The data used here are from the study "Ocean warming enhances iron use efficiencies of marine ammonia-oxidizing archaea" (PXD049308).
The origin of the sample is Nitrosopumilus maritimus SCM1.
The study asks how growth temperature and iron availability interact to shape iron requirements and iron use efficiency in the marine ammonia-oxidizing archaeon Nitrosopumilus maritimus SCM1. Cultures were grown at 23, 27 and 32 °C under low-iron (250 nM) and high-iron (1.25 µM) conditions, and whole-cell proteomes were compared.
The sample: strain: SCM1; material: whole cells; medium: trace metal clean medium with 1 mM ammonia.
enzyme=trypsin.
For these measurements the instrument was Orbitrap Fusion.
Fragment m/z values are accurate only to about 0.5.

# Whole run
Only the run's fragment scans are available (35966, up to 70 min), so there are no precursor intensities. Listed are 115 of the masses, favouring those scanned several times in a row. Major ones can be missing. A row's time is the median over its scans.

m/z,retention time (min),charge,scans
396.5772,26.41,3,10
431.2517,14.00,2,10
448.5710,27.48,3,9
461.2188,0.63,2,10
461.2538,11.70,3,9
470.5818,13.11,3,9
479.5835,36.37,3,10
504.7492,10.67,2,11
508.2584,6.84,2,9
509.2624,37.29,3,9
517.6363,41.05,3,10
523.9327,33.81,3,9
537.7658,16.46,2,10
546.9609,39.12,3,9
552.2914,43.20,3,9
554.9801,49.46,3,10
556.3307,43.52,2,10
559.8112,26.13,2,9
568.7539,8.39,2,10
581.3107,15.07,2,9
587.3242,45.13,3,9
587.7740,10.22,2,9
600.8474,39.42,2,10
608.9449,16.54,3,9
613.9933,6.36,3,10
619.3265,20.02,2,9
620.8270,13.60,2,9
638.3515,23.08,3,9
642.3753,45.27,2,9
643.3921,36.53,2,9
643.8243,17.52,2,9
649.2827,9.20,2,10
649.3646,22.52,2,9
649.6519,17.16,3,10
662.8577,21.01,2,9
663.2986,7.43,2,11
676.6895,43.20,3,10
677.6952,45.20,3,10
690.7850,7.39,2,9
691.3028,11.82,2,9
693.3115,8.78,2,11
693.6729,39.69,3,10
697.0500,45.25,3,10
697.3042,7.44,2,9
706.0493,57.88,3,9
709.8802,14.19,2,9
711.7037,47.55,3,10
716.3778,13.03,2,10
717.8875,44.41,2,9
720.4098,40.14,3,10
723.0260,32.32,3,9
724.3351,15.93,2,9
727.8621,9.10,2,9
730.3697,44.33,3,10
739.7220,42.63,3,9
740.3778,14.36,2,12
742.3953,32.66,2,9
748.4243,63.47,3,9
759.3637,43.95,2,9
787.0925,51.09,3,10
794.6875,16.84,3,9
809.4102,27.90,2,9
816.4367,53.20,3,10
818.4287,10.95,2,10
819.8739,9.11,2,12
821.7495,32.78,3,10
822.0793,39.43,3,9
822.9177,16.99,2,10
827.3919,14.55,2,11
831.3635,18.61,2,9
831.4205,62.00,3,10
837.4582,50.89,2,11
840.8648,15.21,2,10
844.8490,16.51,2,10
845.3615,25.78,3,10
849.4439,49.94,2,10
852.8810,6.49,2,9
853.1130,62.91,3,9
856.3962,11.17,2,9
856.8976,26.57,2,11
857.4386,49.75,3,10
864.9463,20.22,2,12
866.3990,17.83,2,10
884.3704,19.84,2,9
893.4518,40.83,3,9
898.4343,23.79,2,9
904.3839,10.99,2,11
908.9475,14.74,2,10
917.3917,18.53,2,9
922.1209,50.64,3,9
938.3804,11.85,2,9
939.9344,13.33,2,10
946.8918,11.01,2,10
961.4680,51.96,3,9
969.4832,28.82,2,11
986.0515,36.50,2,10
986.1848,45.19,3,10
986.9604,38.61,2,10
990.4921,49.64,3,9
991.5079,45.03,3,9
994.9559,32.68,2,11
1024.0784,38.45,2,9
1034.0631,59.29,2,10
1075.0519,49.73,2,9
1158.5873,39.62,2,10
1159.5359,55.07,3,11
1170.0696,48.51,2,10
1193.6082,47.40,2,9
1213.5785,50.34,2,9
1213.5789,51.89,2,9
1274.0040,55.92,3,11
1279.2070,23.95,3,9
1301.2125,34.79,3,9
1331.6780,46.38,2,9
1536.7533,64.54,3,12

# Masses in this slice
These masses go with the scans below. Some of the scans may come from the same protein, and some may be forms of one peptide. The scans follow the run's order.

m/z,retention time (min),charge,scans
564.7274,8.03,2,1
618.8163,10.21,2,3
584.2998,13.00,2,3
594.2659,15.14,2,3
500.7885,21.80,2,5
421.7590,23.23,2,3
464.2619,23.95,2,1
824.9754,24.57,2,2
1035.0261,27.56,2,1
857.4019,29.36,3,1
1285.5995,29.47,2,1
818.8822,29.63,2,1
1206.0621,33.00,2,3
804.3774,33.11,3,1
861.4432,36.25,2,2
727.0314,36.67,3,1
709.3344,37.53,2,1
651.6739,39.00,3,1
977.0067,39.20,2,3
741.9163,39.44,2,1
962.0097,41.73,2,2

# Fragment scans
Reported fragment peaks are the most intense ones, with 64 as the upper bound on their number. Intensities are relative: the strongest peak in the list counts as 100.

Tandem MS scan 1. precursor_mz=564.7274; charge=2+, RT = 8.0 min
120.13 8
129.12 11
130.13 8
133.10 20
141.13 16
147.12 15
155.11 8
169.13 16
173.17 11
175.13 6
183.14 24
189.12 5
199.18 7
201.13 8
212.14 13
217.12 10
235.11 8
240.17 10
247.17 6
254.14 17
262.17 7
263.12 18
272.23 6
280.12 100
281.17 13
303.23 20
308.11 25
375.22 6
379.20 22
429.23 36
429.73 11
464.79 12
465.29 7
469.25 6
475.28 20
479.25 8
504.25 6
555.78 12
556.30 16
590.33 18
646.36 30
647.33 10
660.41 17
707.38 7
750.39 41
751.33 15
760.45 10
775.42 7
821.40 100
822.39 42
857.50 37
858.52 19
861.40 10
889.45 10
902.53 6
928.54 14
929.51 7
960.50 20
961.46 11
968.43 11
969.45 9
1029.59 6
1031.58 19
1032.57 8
Suggested sequence: C[Carbamidomethyl]FAC[Carbamidomethyl]DGDGVK
How sure: 0.99
Could also be: none close
Source protein: UvrABC system protein A (uvrA, A9A4M2)
Ion assignments: 147.12 y1; 303.23 y3; 475.28 y5; 590.33 y6; 750.39 y7; 821.40 y8; 968.43 y9; 308.11 b2; 379.20 b3; 129.12 y1-H2O; 133.10 a1; 280.12 a2; 555.78 precursor-H2O^2; 120.13 imm F; 751.33 y7 iso1; 822.39 y8 iso1

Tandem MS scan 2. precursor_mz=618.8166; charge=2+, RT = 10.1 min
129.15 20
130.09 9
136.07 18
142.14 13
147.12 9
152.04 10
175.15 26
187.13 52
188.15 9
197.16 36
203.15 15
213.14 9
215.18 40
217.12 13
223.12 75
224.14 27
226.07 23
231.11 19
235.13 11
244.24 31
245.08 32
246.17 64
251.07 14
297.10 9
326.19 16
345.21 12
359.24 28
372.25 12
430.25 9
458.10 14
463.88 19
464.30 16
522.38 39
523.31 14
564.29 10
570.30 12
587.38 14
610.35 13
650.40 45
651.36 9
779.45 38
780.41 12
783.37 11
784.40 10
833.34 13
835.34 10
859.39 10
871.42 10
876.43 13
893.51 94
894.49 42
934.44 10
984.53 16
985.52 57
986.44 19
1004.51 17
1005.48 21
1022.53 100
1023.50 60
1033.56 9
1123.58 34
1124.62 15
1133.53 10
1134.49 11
Suggested sequence: LTENEQYIAR
How sure: 0.99
Could also be: none close
Source protein: UvrABC system protein A (uvrA, A9A4M2)
Ion assignments: 175.15 y1; 246.17 y2; 359.24 y3; 522.38 y4; 650.40 y5; 779.45 y6; 893.51 y7; 1022.53 y8; 1123.58 y9; 215.18 b2; 587.38 b5; 876.43 y7-NH3; 1004.51 y8-H2O; 1005.48 y8-NH3; 197.16 b2-H2O; 326.19 b3-H2O; 570.30 b5-NH3; 187.13 a2; 430.25 a4; 136.07 imm Y; 523.31 y4 iso1; 651.36 y5 iso1; 780.41 y6 iso1; 894.49 y7 iso1; 1023.50 y8 iso1; 1124.62 y9 iso1

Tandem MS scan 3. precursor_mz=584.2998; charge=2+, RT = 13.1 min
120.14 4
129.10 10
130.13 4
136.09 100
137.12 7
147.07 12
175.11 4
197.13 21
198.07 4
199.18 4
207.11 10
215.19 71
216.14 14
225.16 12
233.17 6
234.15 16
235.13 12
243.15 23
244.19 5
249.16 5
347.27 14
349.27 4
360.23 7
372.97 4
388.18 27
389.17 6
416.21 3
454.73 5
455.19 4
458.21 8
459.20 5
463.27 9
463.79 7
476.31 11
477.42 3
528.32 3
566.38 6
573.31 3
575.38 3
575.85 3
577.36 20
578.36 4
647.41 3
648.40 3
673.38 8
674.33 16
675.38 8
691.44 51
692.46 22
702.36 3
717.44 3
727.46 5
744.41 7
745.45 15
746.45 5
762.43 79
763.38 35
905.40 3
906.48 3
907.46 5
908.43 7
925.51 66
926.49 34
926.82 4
Suggested sequence: ELYANTELSK
How sure: 0.99
Could also be: none close
Source protein: UvrABC system protein A (uvrA, A9A4M2)
Ion assignments: 147.07 y1; 234.15 y2; 347.27 y3; 476.31 y4; 577.36 y5; 691.44 y6; 762.43 y7; 925.51 y8; 463.27 y8^2; 243.15 b2; 129.10 y1-H2O; 458.21 y4-H2O; 673.38 y6-H2O; 744.41 y7-H2O; 745.45 y7-NH3; 907.46 y8-H2O; 908.43 y8-NH3; 225.16 b2-H2O; 388.18 b3-H2O; 573.31 b5-H2O; 215.19 a2; 674.33 b6-H2O or y6-NH3; 575.38 precursor-H2O^2; 136.09 imm Y; 477.42 y4 iso1; 578.36 y5 iso1; 692.46 y6 iso1; 746.45 y7-NH3 iso1; 763.38 y7 iso1; 926.49 y8 iso1

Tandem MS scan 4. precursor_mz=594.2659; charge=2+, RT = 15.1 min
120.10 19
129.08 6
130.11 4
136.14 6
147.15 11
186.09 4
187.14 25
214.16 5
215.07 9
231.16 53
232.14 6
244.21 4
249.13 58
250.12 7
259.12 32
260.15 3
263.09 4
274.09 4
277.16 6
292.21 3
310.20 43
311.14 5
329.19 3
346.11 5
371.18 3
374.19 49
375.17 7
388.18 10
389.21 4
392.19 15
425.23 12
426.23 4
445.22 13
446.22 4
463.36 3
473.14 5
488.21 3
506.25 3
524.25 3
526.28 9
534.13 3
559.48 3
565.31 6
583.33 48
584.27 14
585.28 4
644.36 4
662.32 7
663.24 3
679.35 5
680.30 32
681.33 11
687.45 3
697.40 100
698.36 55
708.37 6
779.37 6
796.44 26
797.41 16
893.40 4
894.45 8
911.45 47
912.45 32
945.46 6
Suggested sequence: EFDVNGTDYK
How sure: 0.99
Could also be: none close
Source protein: Uncharacterized protein (Nmar_0835, A9A5M0)
Ion assignments: 147.15 y1; 310.20 y2; 425.23 y3; 526.28 y4; 583.33 y5; 697.40 y6; 796.44 y7; 911.45 y8; 277.16 b2; 392.19 b3; 662.32 b6; 129.08 y1-H2O; 565.31 y5-H2O; 679.35 y6-H2O; 680.30 y6-NH3; 779.37 y7-NH3; 893.40 y8-H2O; 894.45 y8-NH3; 259.12 b2-H2O; 374.19 b3-H2O; 473.14 b4-H2O; 644.36 b6-H2O; 249.13 a2; 120.10 imm F; 136.14 imm Y; 426.23 y3 iso1; 584.27 y5 iso1; 663.24 b6 iso1; 681.33 y6-NH3 iso1; 698.36 y6 iso1; 797.41 y7 iso1; 912.45 y8 iso1

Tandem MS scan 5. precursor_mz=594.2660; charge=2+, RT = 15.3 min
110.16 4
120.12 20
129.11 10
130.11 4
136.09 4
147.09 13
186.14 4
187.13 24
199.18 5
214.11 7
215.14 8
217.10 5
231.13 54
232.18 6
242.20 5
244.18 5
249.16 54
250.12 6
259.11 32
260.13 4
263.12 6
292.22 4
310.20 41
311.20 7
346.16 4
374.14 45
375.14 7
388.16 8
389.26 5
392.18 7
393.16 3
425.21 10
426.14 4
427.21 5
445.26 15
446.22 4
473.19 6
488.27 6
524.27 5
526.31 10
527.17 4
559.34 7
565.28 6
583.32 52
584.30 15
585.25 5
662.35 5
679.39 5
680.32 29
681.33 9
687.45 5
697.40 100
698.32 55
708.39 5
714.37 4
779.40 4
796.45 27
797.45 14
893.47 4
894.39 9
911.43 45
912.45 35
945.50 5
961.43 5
Same precursor as scan 4 and at about the same time. The peaks in common include that scan's y1, y2, y3, y4, y5, y6, y7 and y8.
Suggested sequence: EFDVNGTDYK
How sure: 0.99
Could also be: none close
Source protein: Uncharacterized protein (Nmar_0835, A9A5M0)
Ion assignments: 147.09 y1; 310.20 y2; 425.21 y3; 526.31 y4; 583.32 y5; 697.40 y6; 796.45 y7; 911.43 y8; 392.18 b3; 662.35 b6; 129.11 y1-H2O; 565.28 y5-H2O; 679.39 y6-H2O; 680.32 y6-NH3; 779.40 y7-NH3; 893.47 y8-H2O; 894.39 y8-NH3; 259.11 b2-H2O; 374.14 b3-H2O; 473.19 b4-H2O; 249.16 a2; 120.12 imm F; 136.09 imm Y; 527.17 y4 iso1; 584.30 y5 iso1; 681.33 y6-NH3 iso1; 698.32 y6 iso1; 797.45 y7 iso1

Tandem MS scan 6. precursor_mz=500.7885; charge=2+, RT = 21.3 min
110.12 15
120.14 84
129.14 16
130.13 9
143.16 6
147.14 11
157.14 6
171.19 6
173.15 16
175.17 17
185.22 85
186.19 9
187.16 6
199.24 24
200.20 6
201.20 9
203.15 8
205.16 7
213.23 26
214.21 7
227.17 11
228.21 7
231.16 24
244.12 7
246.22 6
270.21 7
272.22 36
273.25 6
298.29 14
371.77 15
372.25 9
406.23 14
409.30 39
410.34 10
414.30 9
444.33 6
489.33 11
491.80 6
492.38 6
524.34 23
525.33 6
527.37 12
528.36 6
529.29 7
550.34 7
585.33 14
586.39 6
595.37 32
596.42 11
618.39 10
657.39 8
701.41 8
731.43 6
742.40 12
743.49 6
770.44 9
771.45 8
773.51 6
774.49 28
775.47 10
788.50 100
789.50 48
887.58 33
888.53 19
Suggested sequence: IVGLENIDK
How sure: 0.99
Could also be: none close
Source protein: UvrABC system protein A (uvrA, A9A4M2)
Ion assignments: 147.14 y1; 489.33 y4; 618.39 y5; 731.43 y6; 788.50 y7; 887.58 y8; 444.33 y8^2; 213.23 b2; 270.21 b3; 129.14 y1-H2O; 244.12 y2-H2O; 770.44 y7-H2O; 185.22 a2; 491.80 precursor-H2O^2; 789.50 y7 iso1; 888.53 y8 iso1

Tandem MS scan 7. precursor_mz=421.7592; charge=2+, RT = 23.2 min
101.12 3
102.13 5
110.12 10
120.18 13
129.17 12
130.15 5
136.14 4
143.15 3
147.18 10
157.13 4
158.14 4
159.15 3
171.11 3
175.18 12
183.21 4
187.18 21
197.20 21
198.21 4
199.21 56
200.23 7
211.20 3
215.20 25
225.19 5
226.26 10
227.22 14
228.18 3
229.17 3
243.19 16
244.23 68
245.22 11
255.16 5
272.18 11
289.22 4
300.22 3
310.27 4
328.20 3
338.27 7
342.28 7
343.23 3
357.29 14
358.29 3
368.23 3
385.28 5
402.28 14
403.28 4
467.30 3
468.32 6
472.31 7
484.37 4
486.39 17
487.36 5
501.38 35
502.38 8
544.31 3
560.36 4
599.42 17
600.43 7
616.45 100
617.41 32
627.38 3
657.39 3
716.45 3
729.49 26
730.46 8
Suggested sequence: LLDVLNR
How sure: 0.99
Could also be: none close
Source protein: UvrABC system protein A (uvrA, A9A4M2)
Ion assignments: 175.18 y1; 289.22 y2; 402.28 y3; 501.38 y4; 616.45 y5; 729.49 y6; 227.22 b2; 342.28 b3; 157.13 y1-H2O; 272.18 y2-NH3; 385.28 y3-NH3; 484.37 y4-NH3; 599.42 y5-NH3; 199.21 a2; 403.28 y3 iso1; 502.38 y4 iso1; 600.43 y5-NH3 iso1; 617.41 y5 iso1; 730.46 y6 iso1

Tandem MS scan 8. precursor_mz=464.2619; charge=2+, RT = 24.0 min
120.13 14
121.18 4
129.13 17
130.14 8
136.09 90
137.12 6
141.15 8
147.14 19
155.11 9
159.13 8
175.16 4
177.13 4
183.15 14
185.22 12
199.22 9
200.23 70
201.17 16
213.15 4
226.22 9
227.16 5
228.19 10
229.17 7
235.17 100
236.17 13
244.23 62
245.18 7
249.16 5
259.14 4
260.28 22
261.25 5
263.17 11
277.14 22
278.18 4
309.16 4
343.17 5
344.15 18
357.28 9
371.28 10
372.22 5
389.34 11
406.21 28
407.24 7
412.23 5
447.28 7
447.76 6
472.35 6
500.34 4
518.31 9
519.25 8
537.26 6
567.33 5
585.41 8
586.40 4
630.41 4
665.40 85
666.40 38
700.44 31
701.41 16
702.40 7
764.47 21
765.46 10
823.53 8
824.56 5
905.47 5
Suggested sequence: NIDIDIPK
How sure: 0.99
Could also be: none close
Source protein: UvrABC system protein A (uvrA, A9A4M2)
Ion assignments: 147.14 y1; 244.23 y2; 357.28 y3; 472.35 y4; 585.41 y5; 700.44 y6; 228.19 b2; 343.17 b3; 129.13 y1-H2O; 226.22 y2-H2O; 567.33 y5-H2O; 764.47 b7-NH3; 200.23 a2; 586.40 y5 iso1; 701.41 y6 iso1; 765.46 b7-NH3 iso1

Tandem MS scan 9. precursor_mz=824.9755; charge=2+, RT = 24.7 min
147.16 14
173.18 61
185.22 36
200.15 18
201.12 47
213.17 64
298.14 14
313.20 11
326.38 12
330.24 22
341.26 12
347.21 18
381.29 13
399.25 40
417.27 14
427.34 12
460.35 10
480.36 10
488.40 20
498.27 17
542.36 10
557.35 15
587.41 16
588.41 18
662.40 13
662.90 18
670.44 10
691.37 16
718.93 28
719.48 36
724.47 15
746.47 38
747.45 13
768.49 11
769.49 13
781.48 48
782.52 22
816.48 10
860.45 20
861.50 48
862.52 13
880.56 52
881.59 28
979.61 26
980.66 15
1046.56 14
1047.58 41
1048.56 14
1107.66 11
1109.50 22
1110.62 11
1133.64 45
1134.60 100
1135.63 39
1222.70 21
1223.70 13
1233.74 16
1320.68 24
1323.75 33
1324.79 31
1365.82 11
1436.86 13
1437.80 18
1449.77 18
Suggested sequence: IVITDQVVGHVNNLK
How sure: 0.99
Could also be: none close
Source protein: Uncharacterized protein (Nmar_0835, A9A5M0)
Ion assignments: 147.16 y1; 488.40 y4; 587.41 y5; 724.47 y6; 781.48 y7; 880.56 y8; 979.61 y9; 1107.66 y10; 1222.70 y11; 1323.75 y12; 662.40 y12^2; 1436.86 y13; 718.93 y13^2; 768.49 y14^2; 213.17 b2; 326.38 b3; 427.34 b4; 542.36 b5; 670.44 b6; 769.49 b7; 185.22 a2; 298.14 a3; 782.52 y7 iso1; 881.59 y8 iso1; 980.66 y9 iso1; 1223.70 y11 iso1; 1324.79 y12 iso1

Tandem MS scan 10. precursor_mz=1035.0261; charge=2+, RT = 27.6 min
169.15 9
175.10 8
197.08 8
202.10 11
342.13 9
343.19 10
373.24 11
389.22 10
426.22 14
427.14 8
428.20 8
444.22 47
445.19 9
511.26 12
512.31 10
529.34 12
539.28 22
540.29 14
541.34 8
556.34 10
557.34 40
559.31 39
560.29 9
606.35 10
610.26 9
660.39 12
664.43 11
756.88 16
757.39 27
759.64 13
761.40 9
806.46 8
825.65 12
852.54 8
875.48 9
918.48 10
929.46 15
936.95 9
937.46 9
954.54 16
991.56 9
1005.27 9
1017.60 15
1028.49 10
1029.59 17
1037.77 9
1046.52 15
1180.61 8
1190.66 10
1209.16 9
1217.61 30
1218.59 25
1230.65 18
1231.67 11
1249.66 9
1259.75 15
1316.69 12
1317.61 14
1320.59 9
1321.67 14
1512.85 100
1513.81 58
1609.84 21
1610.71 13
Suggested sequence: EISNIPVVGNGDITTPEDAK
How sure: 0.90
Could also be: none close
Source protein: TIM-barrel protein, nifR3 family (Nmar_1525, A9A4W7)
Ion assignments: 559.31 y5; 660.39 y6; 761.40 y7; 1046.52 y10; 1217.61 y12; 1316.69 y13; 1512.85 y15; 756.88 y15^2; 444.22 b4; 557.34 b5; 852.54 b8; 1028.49 y10-H2O; 426.22 b4-H2O; 539.28 b5-H2O; 529.34 a5; 560.29 y5 iso1; 1218.59 y12 iso1; 1513.81 y15 iso1

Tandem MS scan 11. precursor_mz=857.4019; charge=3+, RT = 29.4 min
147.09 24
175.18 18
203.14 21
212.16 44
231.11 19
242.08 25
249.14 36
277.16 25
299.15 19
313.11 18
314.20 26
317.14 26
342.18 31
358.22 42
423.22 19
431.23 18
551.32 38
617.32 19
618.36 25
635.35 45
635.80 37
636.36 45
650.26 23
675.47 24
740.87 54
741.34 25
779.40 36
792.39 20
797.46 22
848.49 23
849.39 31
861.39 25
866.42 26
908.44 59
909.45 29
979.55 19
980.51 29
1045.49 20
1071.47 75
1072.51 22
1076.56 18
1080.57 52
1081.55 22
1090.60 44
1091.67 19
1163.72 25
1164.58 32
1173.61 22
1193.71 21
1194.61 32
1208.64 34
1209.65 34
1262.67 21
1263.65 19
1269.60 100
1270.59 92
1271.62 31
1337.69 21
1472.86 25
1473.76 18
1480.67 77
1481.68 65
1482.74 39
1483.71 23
Suggested sequence: STQVGYIGGNLPNPTYEEVC[Carbamidomethyl]TDR
How sure: 0.99
Could also be: none close
Source protein: Peptide methionine sulfoxide reductase MsrA (msrA, A9A3F9)
Ion assignments: 175.18 y1; 551.32 y4; 650.26 y5; 779.40 y6; 908.44 y7; 1071.47 y8; 1269.60 y10; 635.35 y10^2; 1480.67 y12; 740.87 y12^2; 797.46 y13^2; 317.14 b3; 299.15 b3-H2O; 618.36 b6-H2O; 1090.60 b11 or b20^2; 909.45 y7 iso1; 1072.51 y8 iso1; 1270.59 y10 iso1; 1481.68 y12 iso1

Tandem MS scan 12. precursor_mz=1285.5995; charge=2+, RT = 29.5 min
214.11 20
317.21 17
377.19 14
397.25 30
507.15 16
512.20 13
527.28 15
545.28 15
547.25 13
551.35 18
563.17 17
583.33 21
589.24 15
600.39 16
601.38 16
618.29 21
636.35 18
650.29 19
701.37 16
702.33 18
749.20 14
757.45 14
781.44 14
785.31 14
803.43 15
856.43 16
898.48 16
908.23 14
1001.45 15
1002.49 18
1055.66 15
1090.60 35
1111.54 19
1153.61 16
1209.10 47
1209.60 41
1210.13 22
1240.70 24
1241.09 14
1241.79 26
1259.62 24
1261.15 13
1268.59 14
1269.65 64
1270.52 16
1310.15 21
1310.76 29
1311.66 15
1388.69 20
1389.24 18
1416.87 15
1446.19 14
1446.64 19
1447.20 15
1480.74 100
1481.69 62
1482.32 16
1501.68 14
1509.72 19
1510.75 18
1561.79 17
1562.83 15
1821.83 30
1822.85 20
The same neutral mass as scan 11, in a different charge state and at about the same time. Recurring here: that scan's b3, y4, y5, y10 and y12.
Suggested sequence: STQVGYIGGNLPNPTYEEVC[Carbamidomethyl]TDR
How sure: 0.90
Could also be: none close
Source protein: Peptide methionine sulfoxide reductase MsrA (msrA, A9A3F9)
Ion assignments: 551.35 y4; 650.29 y5; 1269.65 y10; 1480.74 y12; 1821.83 y16; 317.21 b3; 636.35 b6; 1090.60 b11; 618.29 b6-H2O; 1270.52 y10 iso1; 1481.69 y12 iso1; 1822.85 y16 iso1

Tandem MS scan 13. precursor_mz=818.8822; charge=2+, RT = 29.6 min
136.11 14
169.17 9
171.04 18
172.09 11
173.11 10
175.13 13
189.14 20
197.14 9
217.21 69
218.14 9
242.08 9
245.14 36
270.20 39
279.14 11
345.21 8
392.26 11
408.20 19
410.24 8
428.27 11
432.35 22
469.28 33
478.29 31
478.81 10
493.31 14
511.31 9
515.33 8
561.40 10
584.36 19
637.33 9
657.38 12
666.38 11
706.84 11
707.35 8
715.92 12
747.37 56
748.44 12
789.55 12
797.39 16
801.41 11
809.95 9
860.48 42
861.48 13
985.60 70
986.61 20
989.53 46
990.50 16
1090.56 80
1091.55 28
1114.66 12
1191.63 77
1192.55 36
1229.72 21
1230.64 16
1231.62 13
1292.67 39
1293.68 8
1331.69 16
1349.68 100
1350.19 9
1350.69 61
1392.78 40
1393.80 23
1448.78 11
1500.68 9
Suggested sequence: STVGTTTEIYDYMR
How sure: 0.99
Could also be: none close
Source protein: UvrABC system protein A (uvrA, A9A4M2)
Ion assignments: 175.13 y1; 469.28 y3; 584.36 y4; 747.37 y5; 860.48 y6; 989.53 y7; 1090.56 y8; 1191.63 y9; 1292.67 y10; 1349.68 y11; 1448.78 y12; 189.14 b2; 345.21 b4; 1331.69 b12; 715.92 y12-H2O^2; 270.20 b3-H2O; 428.27 b5-H2O; 809.95 precursor-H2O^2; 136.11 imm Y; 748.44 y5 iso1; 861.48 y6 iso1; 990.50 y7 iso1; 1091.55 y8 iso1; 1192.55 y9 iso1; 1293.68 y10 iso1

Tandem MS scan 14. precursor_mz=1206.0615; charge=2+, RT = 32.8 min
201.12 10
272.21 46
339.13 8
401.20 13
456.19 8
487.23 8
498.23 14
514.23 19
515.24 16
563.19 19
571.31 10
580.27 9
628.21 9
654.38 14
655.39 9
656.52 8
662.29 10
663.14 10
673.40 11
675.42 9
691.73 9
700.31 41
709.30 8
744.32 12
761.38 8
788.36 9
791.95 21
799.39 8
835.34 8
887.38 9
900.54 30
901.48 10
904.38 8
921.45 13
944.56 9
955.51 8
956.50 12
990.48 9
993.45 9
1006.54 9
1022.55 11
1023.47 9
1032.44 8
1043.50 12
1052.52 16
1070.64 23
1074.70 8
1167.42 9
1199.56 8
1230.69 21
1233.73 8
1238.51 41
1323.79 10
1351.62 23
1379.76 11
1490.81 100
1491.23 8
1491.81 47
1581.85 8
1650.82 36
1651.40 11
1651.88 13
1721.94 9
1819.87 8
Suggested sequence: VFSQNNAC[Carbamidomethyl]PYC[Carbamidomethyl]GLTVGELEPR
How sure: 0.99
Could also be: none close
Source protein: UvrABC system protein A (uvrA, A9A4M2)
Ion assignments: 272.21 y2; 401.20 y3; 514.23 y4; 700.31 y6; 799.39 y7; 900.54 y8; 1070.64 y10; 1230.69 y11; 1490.81 y13; 1650.82 y14; 1721.94 y15; 761.38 b7; 921.45 b8; 673.40 b6-NH3; 744.32 b7-NH3; 904.38 b8-NH3; 662.29 a6; 990.48 a9; 901.48 y8 iso1

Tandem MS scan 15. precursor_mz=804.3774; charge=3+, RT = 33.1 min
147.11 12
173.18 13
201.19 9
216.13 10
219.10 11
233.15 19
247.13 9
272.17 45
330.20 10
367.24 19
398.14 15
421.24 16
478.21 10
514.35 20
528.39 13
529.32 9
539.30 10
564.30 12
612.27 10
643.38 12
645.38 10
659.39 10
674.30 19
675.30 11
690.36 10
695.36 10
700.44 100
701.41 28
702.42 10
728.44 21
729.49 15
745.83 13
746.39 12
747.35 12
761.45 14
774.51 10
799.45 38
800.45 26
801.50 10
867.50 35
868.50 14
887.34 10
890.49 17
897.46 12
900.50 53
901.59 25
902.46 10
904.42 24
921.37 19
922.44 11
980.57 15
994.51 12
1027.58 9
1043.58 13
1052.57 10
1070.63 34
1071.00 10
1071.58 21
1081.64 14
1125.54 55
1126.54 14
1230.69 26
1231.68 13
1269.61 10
The same neutral mass as scan 14, at another charge and at about the same time. Shared peaks include that scan's b7, b8, y2, y4, y6, y7, y8 and y11.
Suggested sequence: VFSQNNAC[Carbamidomethyl]PYC[Carbamidomethyl]GLTVGELEPR
How sure: 0.99
Could also be: none close
Source protein: UvrABC system protein A (uvrA, A9A4M2)
Ion assignments: 272.17 y2; 201.19 y3^2; 514.35 y4; 643.38 y5; 700.44 y6; 799.45 y7; 900.50 y8; 1230.69 y11; 745.83 y13^2; 247.13 b2; 690.36 b6; 761.45 b7; 921.37 b8; 1052.57 y10-H2O; 904.42 b8-NH3; 219.10 a2; 1070.63 y10 or b19^2; 701.41 y6 iso1; 901.59 y8 iso1; 922.44 b8 iso1; 1231.68 y11 iso1

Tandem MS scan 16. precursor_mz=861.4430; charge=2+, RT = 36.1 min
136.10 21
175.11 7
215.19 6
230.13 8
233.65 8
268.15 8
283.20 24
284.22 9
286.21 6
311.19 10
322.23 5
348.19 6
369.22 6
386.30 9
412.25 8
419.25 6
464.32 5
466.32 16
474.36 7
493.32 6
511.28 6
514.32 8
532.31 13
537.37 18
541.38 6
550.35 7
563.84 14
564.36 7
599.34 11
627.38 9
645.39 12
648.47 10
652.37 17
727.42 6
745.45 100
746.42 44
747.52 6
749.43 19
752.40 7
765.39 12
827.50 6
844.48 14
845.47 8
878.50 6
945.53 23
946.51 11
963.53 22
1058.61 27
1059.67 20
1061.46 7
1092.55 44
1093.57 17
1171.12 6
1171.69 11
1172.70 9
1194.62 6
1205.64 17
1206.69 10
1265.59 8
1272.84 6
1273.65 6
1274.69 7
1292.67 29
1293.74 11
Suggested sequence: ISTQSIETIC[Carbamidomethyl]DSVLR
How sure: 0.99
Could also be: none close
Source protein: UvrABC system protein A (uvrA, A9A4M2)
Ion assignments: 175.11 y1; 474.36 y4; 749.43 y6; 963.53 y8; 1092.55 y9; 1205.64 y10; 1292.67 y11; 369.22 y3-H2O; 844.48 y7-H2O; 1274.69 y11-H2O; 752.40 y13-H2O^2; 412.25 b4-H2O; 945.53 y8-H2O or a9; 1093.57 y9 iso1; 1206.69 y10 iso1; 1293.74 y11 iso1

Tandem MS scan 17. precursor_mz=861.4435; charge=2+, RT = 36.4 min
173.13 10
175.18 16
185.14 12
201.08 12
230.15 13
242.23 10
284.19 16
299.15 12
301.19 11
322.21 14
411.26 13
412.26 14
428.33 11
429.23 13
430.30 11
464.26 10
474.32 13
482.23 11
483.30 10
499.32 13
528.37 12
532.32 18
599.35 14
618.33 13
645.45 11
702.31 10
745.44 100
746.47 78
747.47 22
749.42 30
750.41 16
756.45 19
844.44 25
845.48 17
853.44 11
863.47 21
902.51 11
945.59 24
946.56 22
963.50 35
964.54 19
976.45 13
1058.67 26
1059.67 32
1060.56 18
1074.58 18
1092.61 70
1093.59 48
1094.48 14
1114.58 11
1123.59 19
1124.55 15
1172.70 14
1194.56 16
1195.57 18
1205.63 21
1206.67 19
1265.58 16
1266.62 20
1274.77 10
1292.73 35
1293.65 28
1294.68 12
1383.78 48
Same precursor as scan 16 and at about the same time. Shared peaks include that scan's y1, y4, y6, y8, y9, y10 and y11.
Suggested sequence: ISTQSIETIC[Carbamidomethyl]DSVLR
How sure: 0.99
Could also be: none close
Source protein: UvrABC system protein A (uvrA, A9A4M2)
Ion assignments: 175.18 y1; 474.32 y4; 749.42 y6; 963.50 y8; 1092.61 y9; 1205.63 y10; 1292.73 y11; 201.08 b2; 430.30 b4; 844.44 y7-H2O; 1074.58 y9-H2O; 284.19 b3-H2O; 412.26 b4-H2O; 499.32 b5-H2O; 173.13 a2; 945.59 a9 or y8-H2O; 750.41 y6 iso1; 964.54 y8 iso1; 1093.59 y9 iso1; 1206.67 y10 iso1; 1293.65 y11 iso1

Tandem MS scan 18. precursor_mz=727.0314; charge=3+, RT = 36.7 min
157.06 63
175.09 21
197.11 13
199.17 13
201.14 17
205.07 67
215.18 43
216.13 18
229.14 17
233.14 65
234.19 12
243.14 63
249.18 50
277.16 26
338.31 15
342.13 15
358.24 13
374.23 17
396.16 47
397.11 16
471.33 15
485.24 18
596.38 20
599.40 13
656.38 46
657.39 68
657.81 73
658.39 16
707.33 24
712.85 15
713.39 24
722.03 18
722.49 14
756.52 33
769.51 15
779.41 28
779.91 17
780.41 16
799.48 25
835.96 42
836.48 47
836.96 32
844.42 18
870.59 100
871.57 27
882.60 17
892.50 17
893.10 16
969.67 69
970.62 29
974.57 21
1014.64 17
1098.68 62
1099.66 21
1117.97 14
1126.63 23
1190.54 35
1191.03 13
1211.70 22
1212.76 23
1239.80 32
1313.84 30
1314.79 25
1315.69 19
Suggested sequence: TMYILDEPTTGLHFADVQK
How sure: 0.99
Could also be: none close
Source protein: UvrABC system protein A (uvrA, A9A4M2)
Ion assignments: 374.23 y3; 707.33 y6; 844.42 y7; 1014.64 y9; 1313.84 y12; 657.81 y12^2; 722.03 y13^2; 779.41 y14^2; 835.96 y15^2; 892.50 y16^2; 233.14 b2; 396.16 b3; 471.33 y4-H2O; 215.18 b2-H2O; 205.07 a2; 397.11 b3 iso1; 1314.79 y12 iso1

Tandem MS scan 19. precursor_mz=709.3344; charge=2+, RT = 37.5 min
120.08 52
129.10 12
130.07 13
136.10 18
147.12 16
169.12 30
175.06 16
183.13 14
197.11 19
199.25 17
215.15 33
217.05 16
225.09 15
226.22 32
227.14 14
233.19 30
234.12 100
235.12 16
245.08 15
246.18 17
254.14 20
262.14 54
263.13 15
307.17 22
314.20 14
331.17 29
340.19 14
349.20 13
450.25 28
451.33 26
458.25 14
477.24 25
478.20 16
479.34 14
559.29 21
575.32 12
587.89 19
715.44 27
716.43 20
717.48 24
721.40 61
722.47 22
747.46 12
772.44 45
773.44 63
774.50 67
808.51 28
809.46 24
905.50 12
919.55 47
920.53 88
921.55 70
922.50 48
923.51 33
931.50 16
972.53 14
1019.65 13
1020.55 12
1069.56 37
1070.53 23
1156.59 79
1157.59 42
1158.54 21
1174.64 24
Suggested sequence: NFSFNSPFGLC[Carbamidomethyl]K
How sure: 0.99
Could also be: none close
Source protein: UvrABC system protein A (uvrA, A9A4M2)
Ion assignments: 147.12 y1; 307.17 y2; 477.24 y4; 721.40 y6; 808.51 y7; 922.50 y8; 1069.56 y9; 1156.59 y10; 262.14 b2; 349.20 b3; 129.10 y1-H2O; 905.50 y8-NH3; 245.08 b2-NH3; 331.17 b3-H2O; 234.12 a2; 120.08 imm F; 722.47 y6 iso1; 923.51 y8 iso1; 1070.53 y9 iso1; 1157.59 y10 iso1

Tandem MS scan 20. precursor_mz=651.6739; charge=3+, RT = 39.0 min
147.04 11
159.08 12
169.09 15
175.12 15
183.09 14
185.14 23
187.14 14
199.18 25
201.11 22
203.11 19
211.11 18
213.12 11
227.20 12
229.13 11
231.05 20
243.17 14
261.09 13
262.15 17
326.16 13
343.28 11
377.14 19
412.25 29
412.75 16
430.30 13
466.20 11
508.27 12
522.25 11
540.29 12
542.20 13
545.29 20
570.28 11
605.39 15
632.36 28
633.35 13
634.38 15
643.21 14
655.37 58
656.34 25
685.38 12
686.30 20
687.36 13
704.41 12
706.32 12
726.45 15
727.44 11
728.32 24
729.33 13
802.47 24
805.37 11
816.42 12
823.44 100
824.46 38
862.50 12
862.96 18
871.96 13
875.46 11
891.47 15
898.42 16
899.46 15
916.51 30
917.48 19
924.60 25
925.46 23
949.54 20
Suggested sequence: FNDPIVTEITPAPTFYK
How sure: 0.99
Could also be: none close
Source protein: Peptide methionine sulfoxide reductase MsrA (msrA, A9A3F9)
Ion assignments: 147.04 y1; 655.37 y5; 726.45 y6; 823.44 y7; 412.25 y7^2; 924.60 y8; 634.38 y11^2; 262.15 b2; 377.14 b3; 686.30 b6; 916.51 b8; 540.29 y4-H2O; 570.28 b5-NH3; 898.42 b8-H2O; 656.34 y5 iso1; 824.46 y7 iso1; 917.48 b8 iso1

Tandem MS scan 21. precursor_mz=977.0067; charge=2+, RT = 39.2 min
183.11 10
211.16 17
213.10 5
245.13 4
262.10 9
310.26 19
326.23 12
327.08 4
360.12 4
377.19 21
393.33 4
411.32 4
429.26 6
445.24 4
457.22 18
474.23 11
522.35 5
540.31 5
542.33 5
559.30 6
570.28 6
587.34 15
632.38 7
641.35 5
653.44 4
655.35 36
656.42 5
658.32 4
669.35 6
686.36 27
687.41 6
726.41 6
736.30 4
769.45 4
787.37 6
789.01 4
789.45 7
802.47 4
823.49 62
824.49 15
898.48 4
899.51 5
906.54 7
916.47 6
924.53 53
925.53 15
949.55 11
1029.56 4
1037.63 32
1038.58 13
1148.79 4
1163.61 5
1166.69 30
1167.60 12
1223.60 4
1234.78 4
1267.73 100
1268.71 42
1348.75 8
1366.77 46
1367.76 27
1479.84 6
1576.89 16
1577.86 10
The same neutral mass as scan 20, at another charge and at about the same time. Shared peaks include scan 20's b2, b3, b6, b8, y5, y6, y7 and y8.
Suggested sequence: FNDPIVTEITPAPTFYK
How sure: 0.99
Could also be: none close
Source protein: Peptide methionine sulfoxide reductase MsrA (msrA, A9A3F9)
Ion assignments: 310.26 y2; 655.35 y5; 726.41 y6; 823.49 y7; 924.53 y8; 1037.63 y9; 1166.69 y10; 1267.73 y11; 1366.77 y12; 1576.89 y14; 789.01 y14^2; 262.10 b2; 377.19 b3; 474.23 b4; 587.34 b5; 686.36 b6; 787.37 b7; 916.47 b8; 1029.56 b9; 540.31 y4-H2O; 906.54 y8-H2O; 1148.79 y10-H2O; 1348.75 y12-H2O; 245.13 b2-NH3; 360.12 b3-NH3; 570.28 b5-NH3; 669.35 b6-NH3; 769.45 b7-H2O; 898.48 b8-H2O; 899.51 b8-NH3; 559.30 a5; 658.32 a6; 457.22 b4-NH3 or y3; 656.42 y5 iso1; 687.41 b6 iso1; 824.49 y7 iso1; 925.53 y8 iso1; 1038.58 y9 iso1; 1167.60 y10 iso1; 1268.71 y11 iso1; 1367.76 y12 iso1; 1577.86 y14 iso1

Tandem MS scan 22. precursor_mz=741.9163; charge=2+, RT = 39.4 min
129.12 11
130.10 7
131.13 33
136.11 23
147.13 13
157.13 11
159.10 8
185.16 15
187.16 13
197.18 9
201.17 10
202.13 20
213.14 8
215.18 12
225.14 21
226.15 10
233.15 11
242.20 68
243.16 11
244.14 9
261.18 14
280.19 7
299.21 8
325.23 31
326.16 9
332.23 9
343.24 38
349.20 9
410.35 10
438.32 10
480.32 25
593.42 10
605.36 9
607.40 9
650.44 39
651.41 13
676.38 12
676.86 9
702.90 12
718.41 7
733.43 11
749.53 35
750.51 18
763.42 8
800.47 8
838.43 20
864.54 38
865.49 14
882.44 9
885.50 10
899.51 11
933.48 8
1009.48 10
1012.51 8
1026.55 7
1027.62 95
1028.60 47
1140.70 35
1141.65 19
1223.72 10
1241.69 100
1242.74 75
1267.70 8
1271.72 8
Suggested sequence: LQTIYDVGLGYIK
How sure: 0.99
Could also be: none close
Source protein: UvrABC system protein A (uvrA, A9A4M2)
Ion assignments: 147.13 y1; 480.32 y4; 593.42 y5; 650.44 y6; 749.53 y7; 864.54 y8; 1027.62 y9; 1140.70 y10; 1241.69 y11; 242.20 b2; 343.24 b3; 1223.72 b11; 129.12 y1-H2O; 225.14 b2-NH3; 325.23 b3-H2O; 438.32 b4-H2O; 136.11 imm Y; 651.41 y6 iso1; 750.51 y7 iso1; 865.49 y8 iso1; 1028.60 y9 iso1; 1141.65 y10 iso1; 1242.74 y11 iso1

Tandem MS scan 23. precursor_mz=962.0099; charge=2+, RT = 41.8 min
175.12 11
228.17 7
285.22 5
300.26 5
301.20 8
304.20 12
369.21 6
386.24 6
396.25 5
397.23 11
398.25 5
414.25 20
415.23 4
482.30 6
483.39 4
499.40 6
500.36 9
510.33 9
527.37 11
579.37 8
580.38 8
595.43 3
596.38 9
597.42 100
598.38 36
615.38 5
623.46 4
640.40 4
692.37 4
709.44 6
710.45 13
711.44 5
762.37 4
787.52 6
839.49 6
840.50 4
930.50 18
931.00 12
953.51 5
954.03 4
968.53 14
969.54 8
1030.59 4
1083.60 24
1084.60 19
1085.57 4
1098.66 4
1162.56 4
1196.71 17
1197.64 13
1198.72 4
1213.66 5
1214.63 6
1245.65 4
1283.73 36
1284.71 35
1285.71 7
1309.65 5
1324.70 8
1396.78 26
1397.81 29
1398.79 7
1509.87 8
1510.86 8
Suggested sequence: LNGEILSLDEEIPPLDR
How sure: 0.99
Could also be: none close
Source protein: UvrABC system protein A (uvrA, A9A4M2)
Ion assignments: 175.12 y1; 500.36 y4; 597.42 y5; 839.49 y7; 968.53 y8; 1083.60 y9; 1196.71 y10; 1283.73 y11; 1396.78 y12; 1509.87 y13; 228.17 b2; 285.22 b3; 414.25 b4; 527.37 b5; 640.40 b6; 840.50 b8; 1213.66 b11; 482.30 y4-H2O; 579.37 y5-H2O; 692.37 y6-H2O; 396.25 b4-H2O; 397.23 b4-NH3; 510.33 b5-NH3; 623.46 b6-NH3; 709.44 b7-H2O; 1309.65 b12-NH3; 499.40 a5; 710.45 y6 or b7-NH3; 415.23 b4 iso1; 598.38 y5 iso1; 969.54 y8 iso1; 1197.64 y10 iso1; 1284.71 y11 iso1; 1510.86 y13 iso1

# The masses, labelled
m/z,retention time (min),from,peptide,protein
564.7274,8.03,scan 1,C[Carbamidomethyl]FAC[Carbamidomethyl]DGDGVK,uvrA
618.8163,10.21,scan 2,LTENEQYIAR,uvrA
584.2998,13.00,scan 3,ELYANTELSK,uvrA
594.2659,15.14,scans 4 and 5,EFDVNGTDYK,Uncharacterized protein (A9A5M0)
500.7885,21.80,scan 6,IVGLENIDK,uvrA
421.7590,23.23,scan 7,LLDVLNR,uvrA
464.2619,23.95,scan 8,NIDIDIPK,uvrA
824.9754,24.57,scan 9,IVITDQVVGHVNNLK,Uncharacterized protein (A9A5M0)
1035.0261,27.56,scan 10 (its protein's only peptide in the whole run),EISNIPVVGNGDITTPEDAK,"TIM-barrel protein, nifR3 family (A9A4W7) (rests on one peptide)"
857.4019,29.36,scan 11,STQVGYIGGNLPNPTYEEVC[Carbamidomethyl]TDR,msrA
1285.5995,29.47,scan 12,STQVGYIGGNLPNPTYEEVC[Carbamidomethyl]TDR,msrA
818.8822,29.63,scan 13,STVGTTTEIYDYMR,uvrA
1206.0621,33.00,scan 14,VFSQNNAC[Carbamidomethyl]PYC[Carbamidomethyl]GLTVGELEPR,uvrA
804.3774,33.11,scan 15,VFSQNNAC[Carbamidomethyl]PYC[Carbamidomethyl]GLTVGELEPR,uvrA
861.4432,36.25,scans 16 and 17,ISTQSIETIC[Carbamidomethyl]DSVLR,uvrA
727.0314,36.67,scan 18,TMYILDEPTTGLHFADVQK,uvrA
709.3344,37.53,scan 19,NFSFNSPFGLC[Carbamidomethyl]K,uvrA
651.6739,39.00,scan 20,FNDPIVTEITPAPTFYK,msrA
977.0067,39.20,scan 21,FNDPIVTEITPAPTFYK,msrA
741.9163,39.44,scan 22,LQTIYDVGLGYIK,uvrA
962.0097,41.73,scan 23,LNGEILSLDEEIPPLDR,uvrA

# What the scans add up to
- Scans 1, 2, 3, 6, 7, 8, 13, 14, 15, 16, 17, 18, 19, 22 and 23: 13 peptides of UvrABC system protein A (uvrA, A9A4M2). These scans cover residues 18-25, 98-111, 129-143, 181-197, 245-277, 448-457, 673-681, 710-719, 737-746, 807-819 and 849-874 of its 939 residues.
- Scans 4, 5 and 9: 2 peptides of Uncharacterized protein (Nmar_0835, A9A5M0). These scans cover residues 5-29 of its 104 residues.
- Scans 11, 12, 20 and 21: 2 peptides of Peptide methionine sulfoxide reductase MsrA (msrA, A9A3F9). These scans cover residues 25-47 and 120-136 of its 150 residues.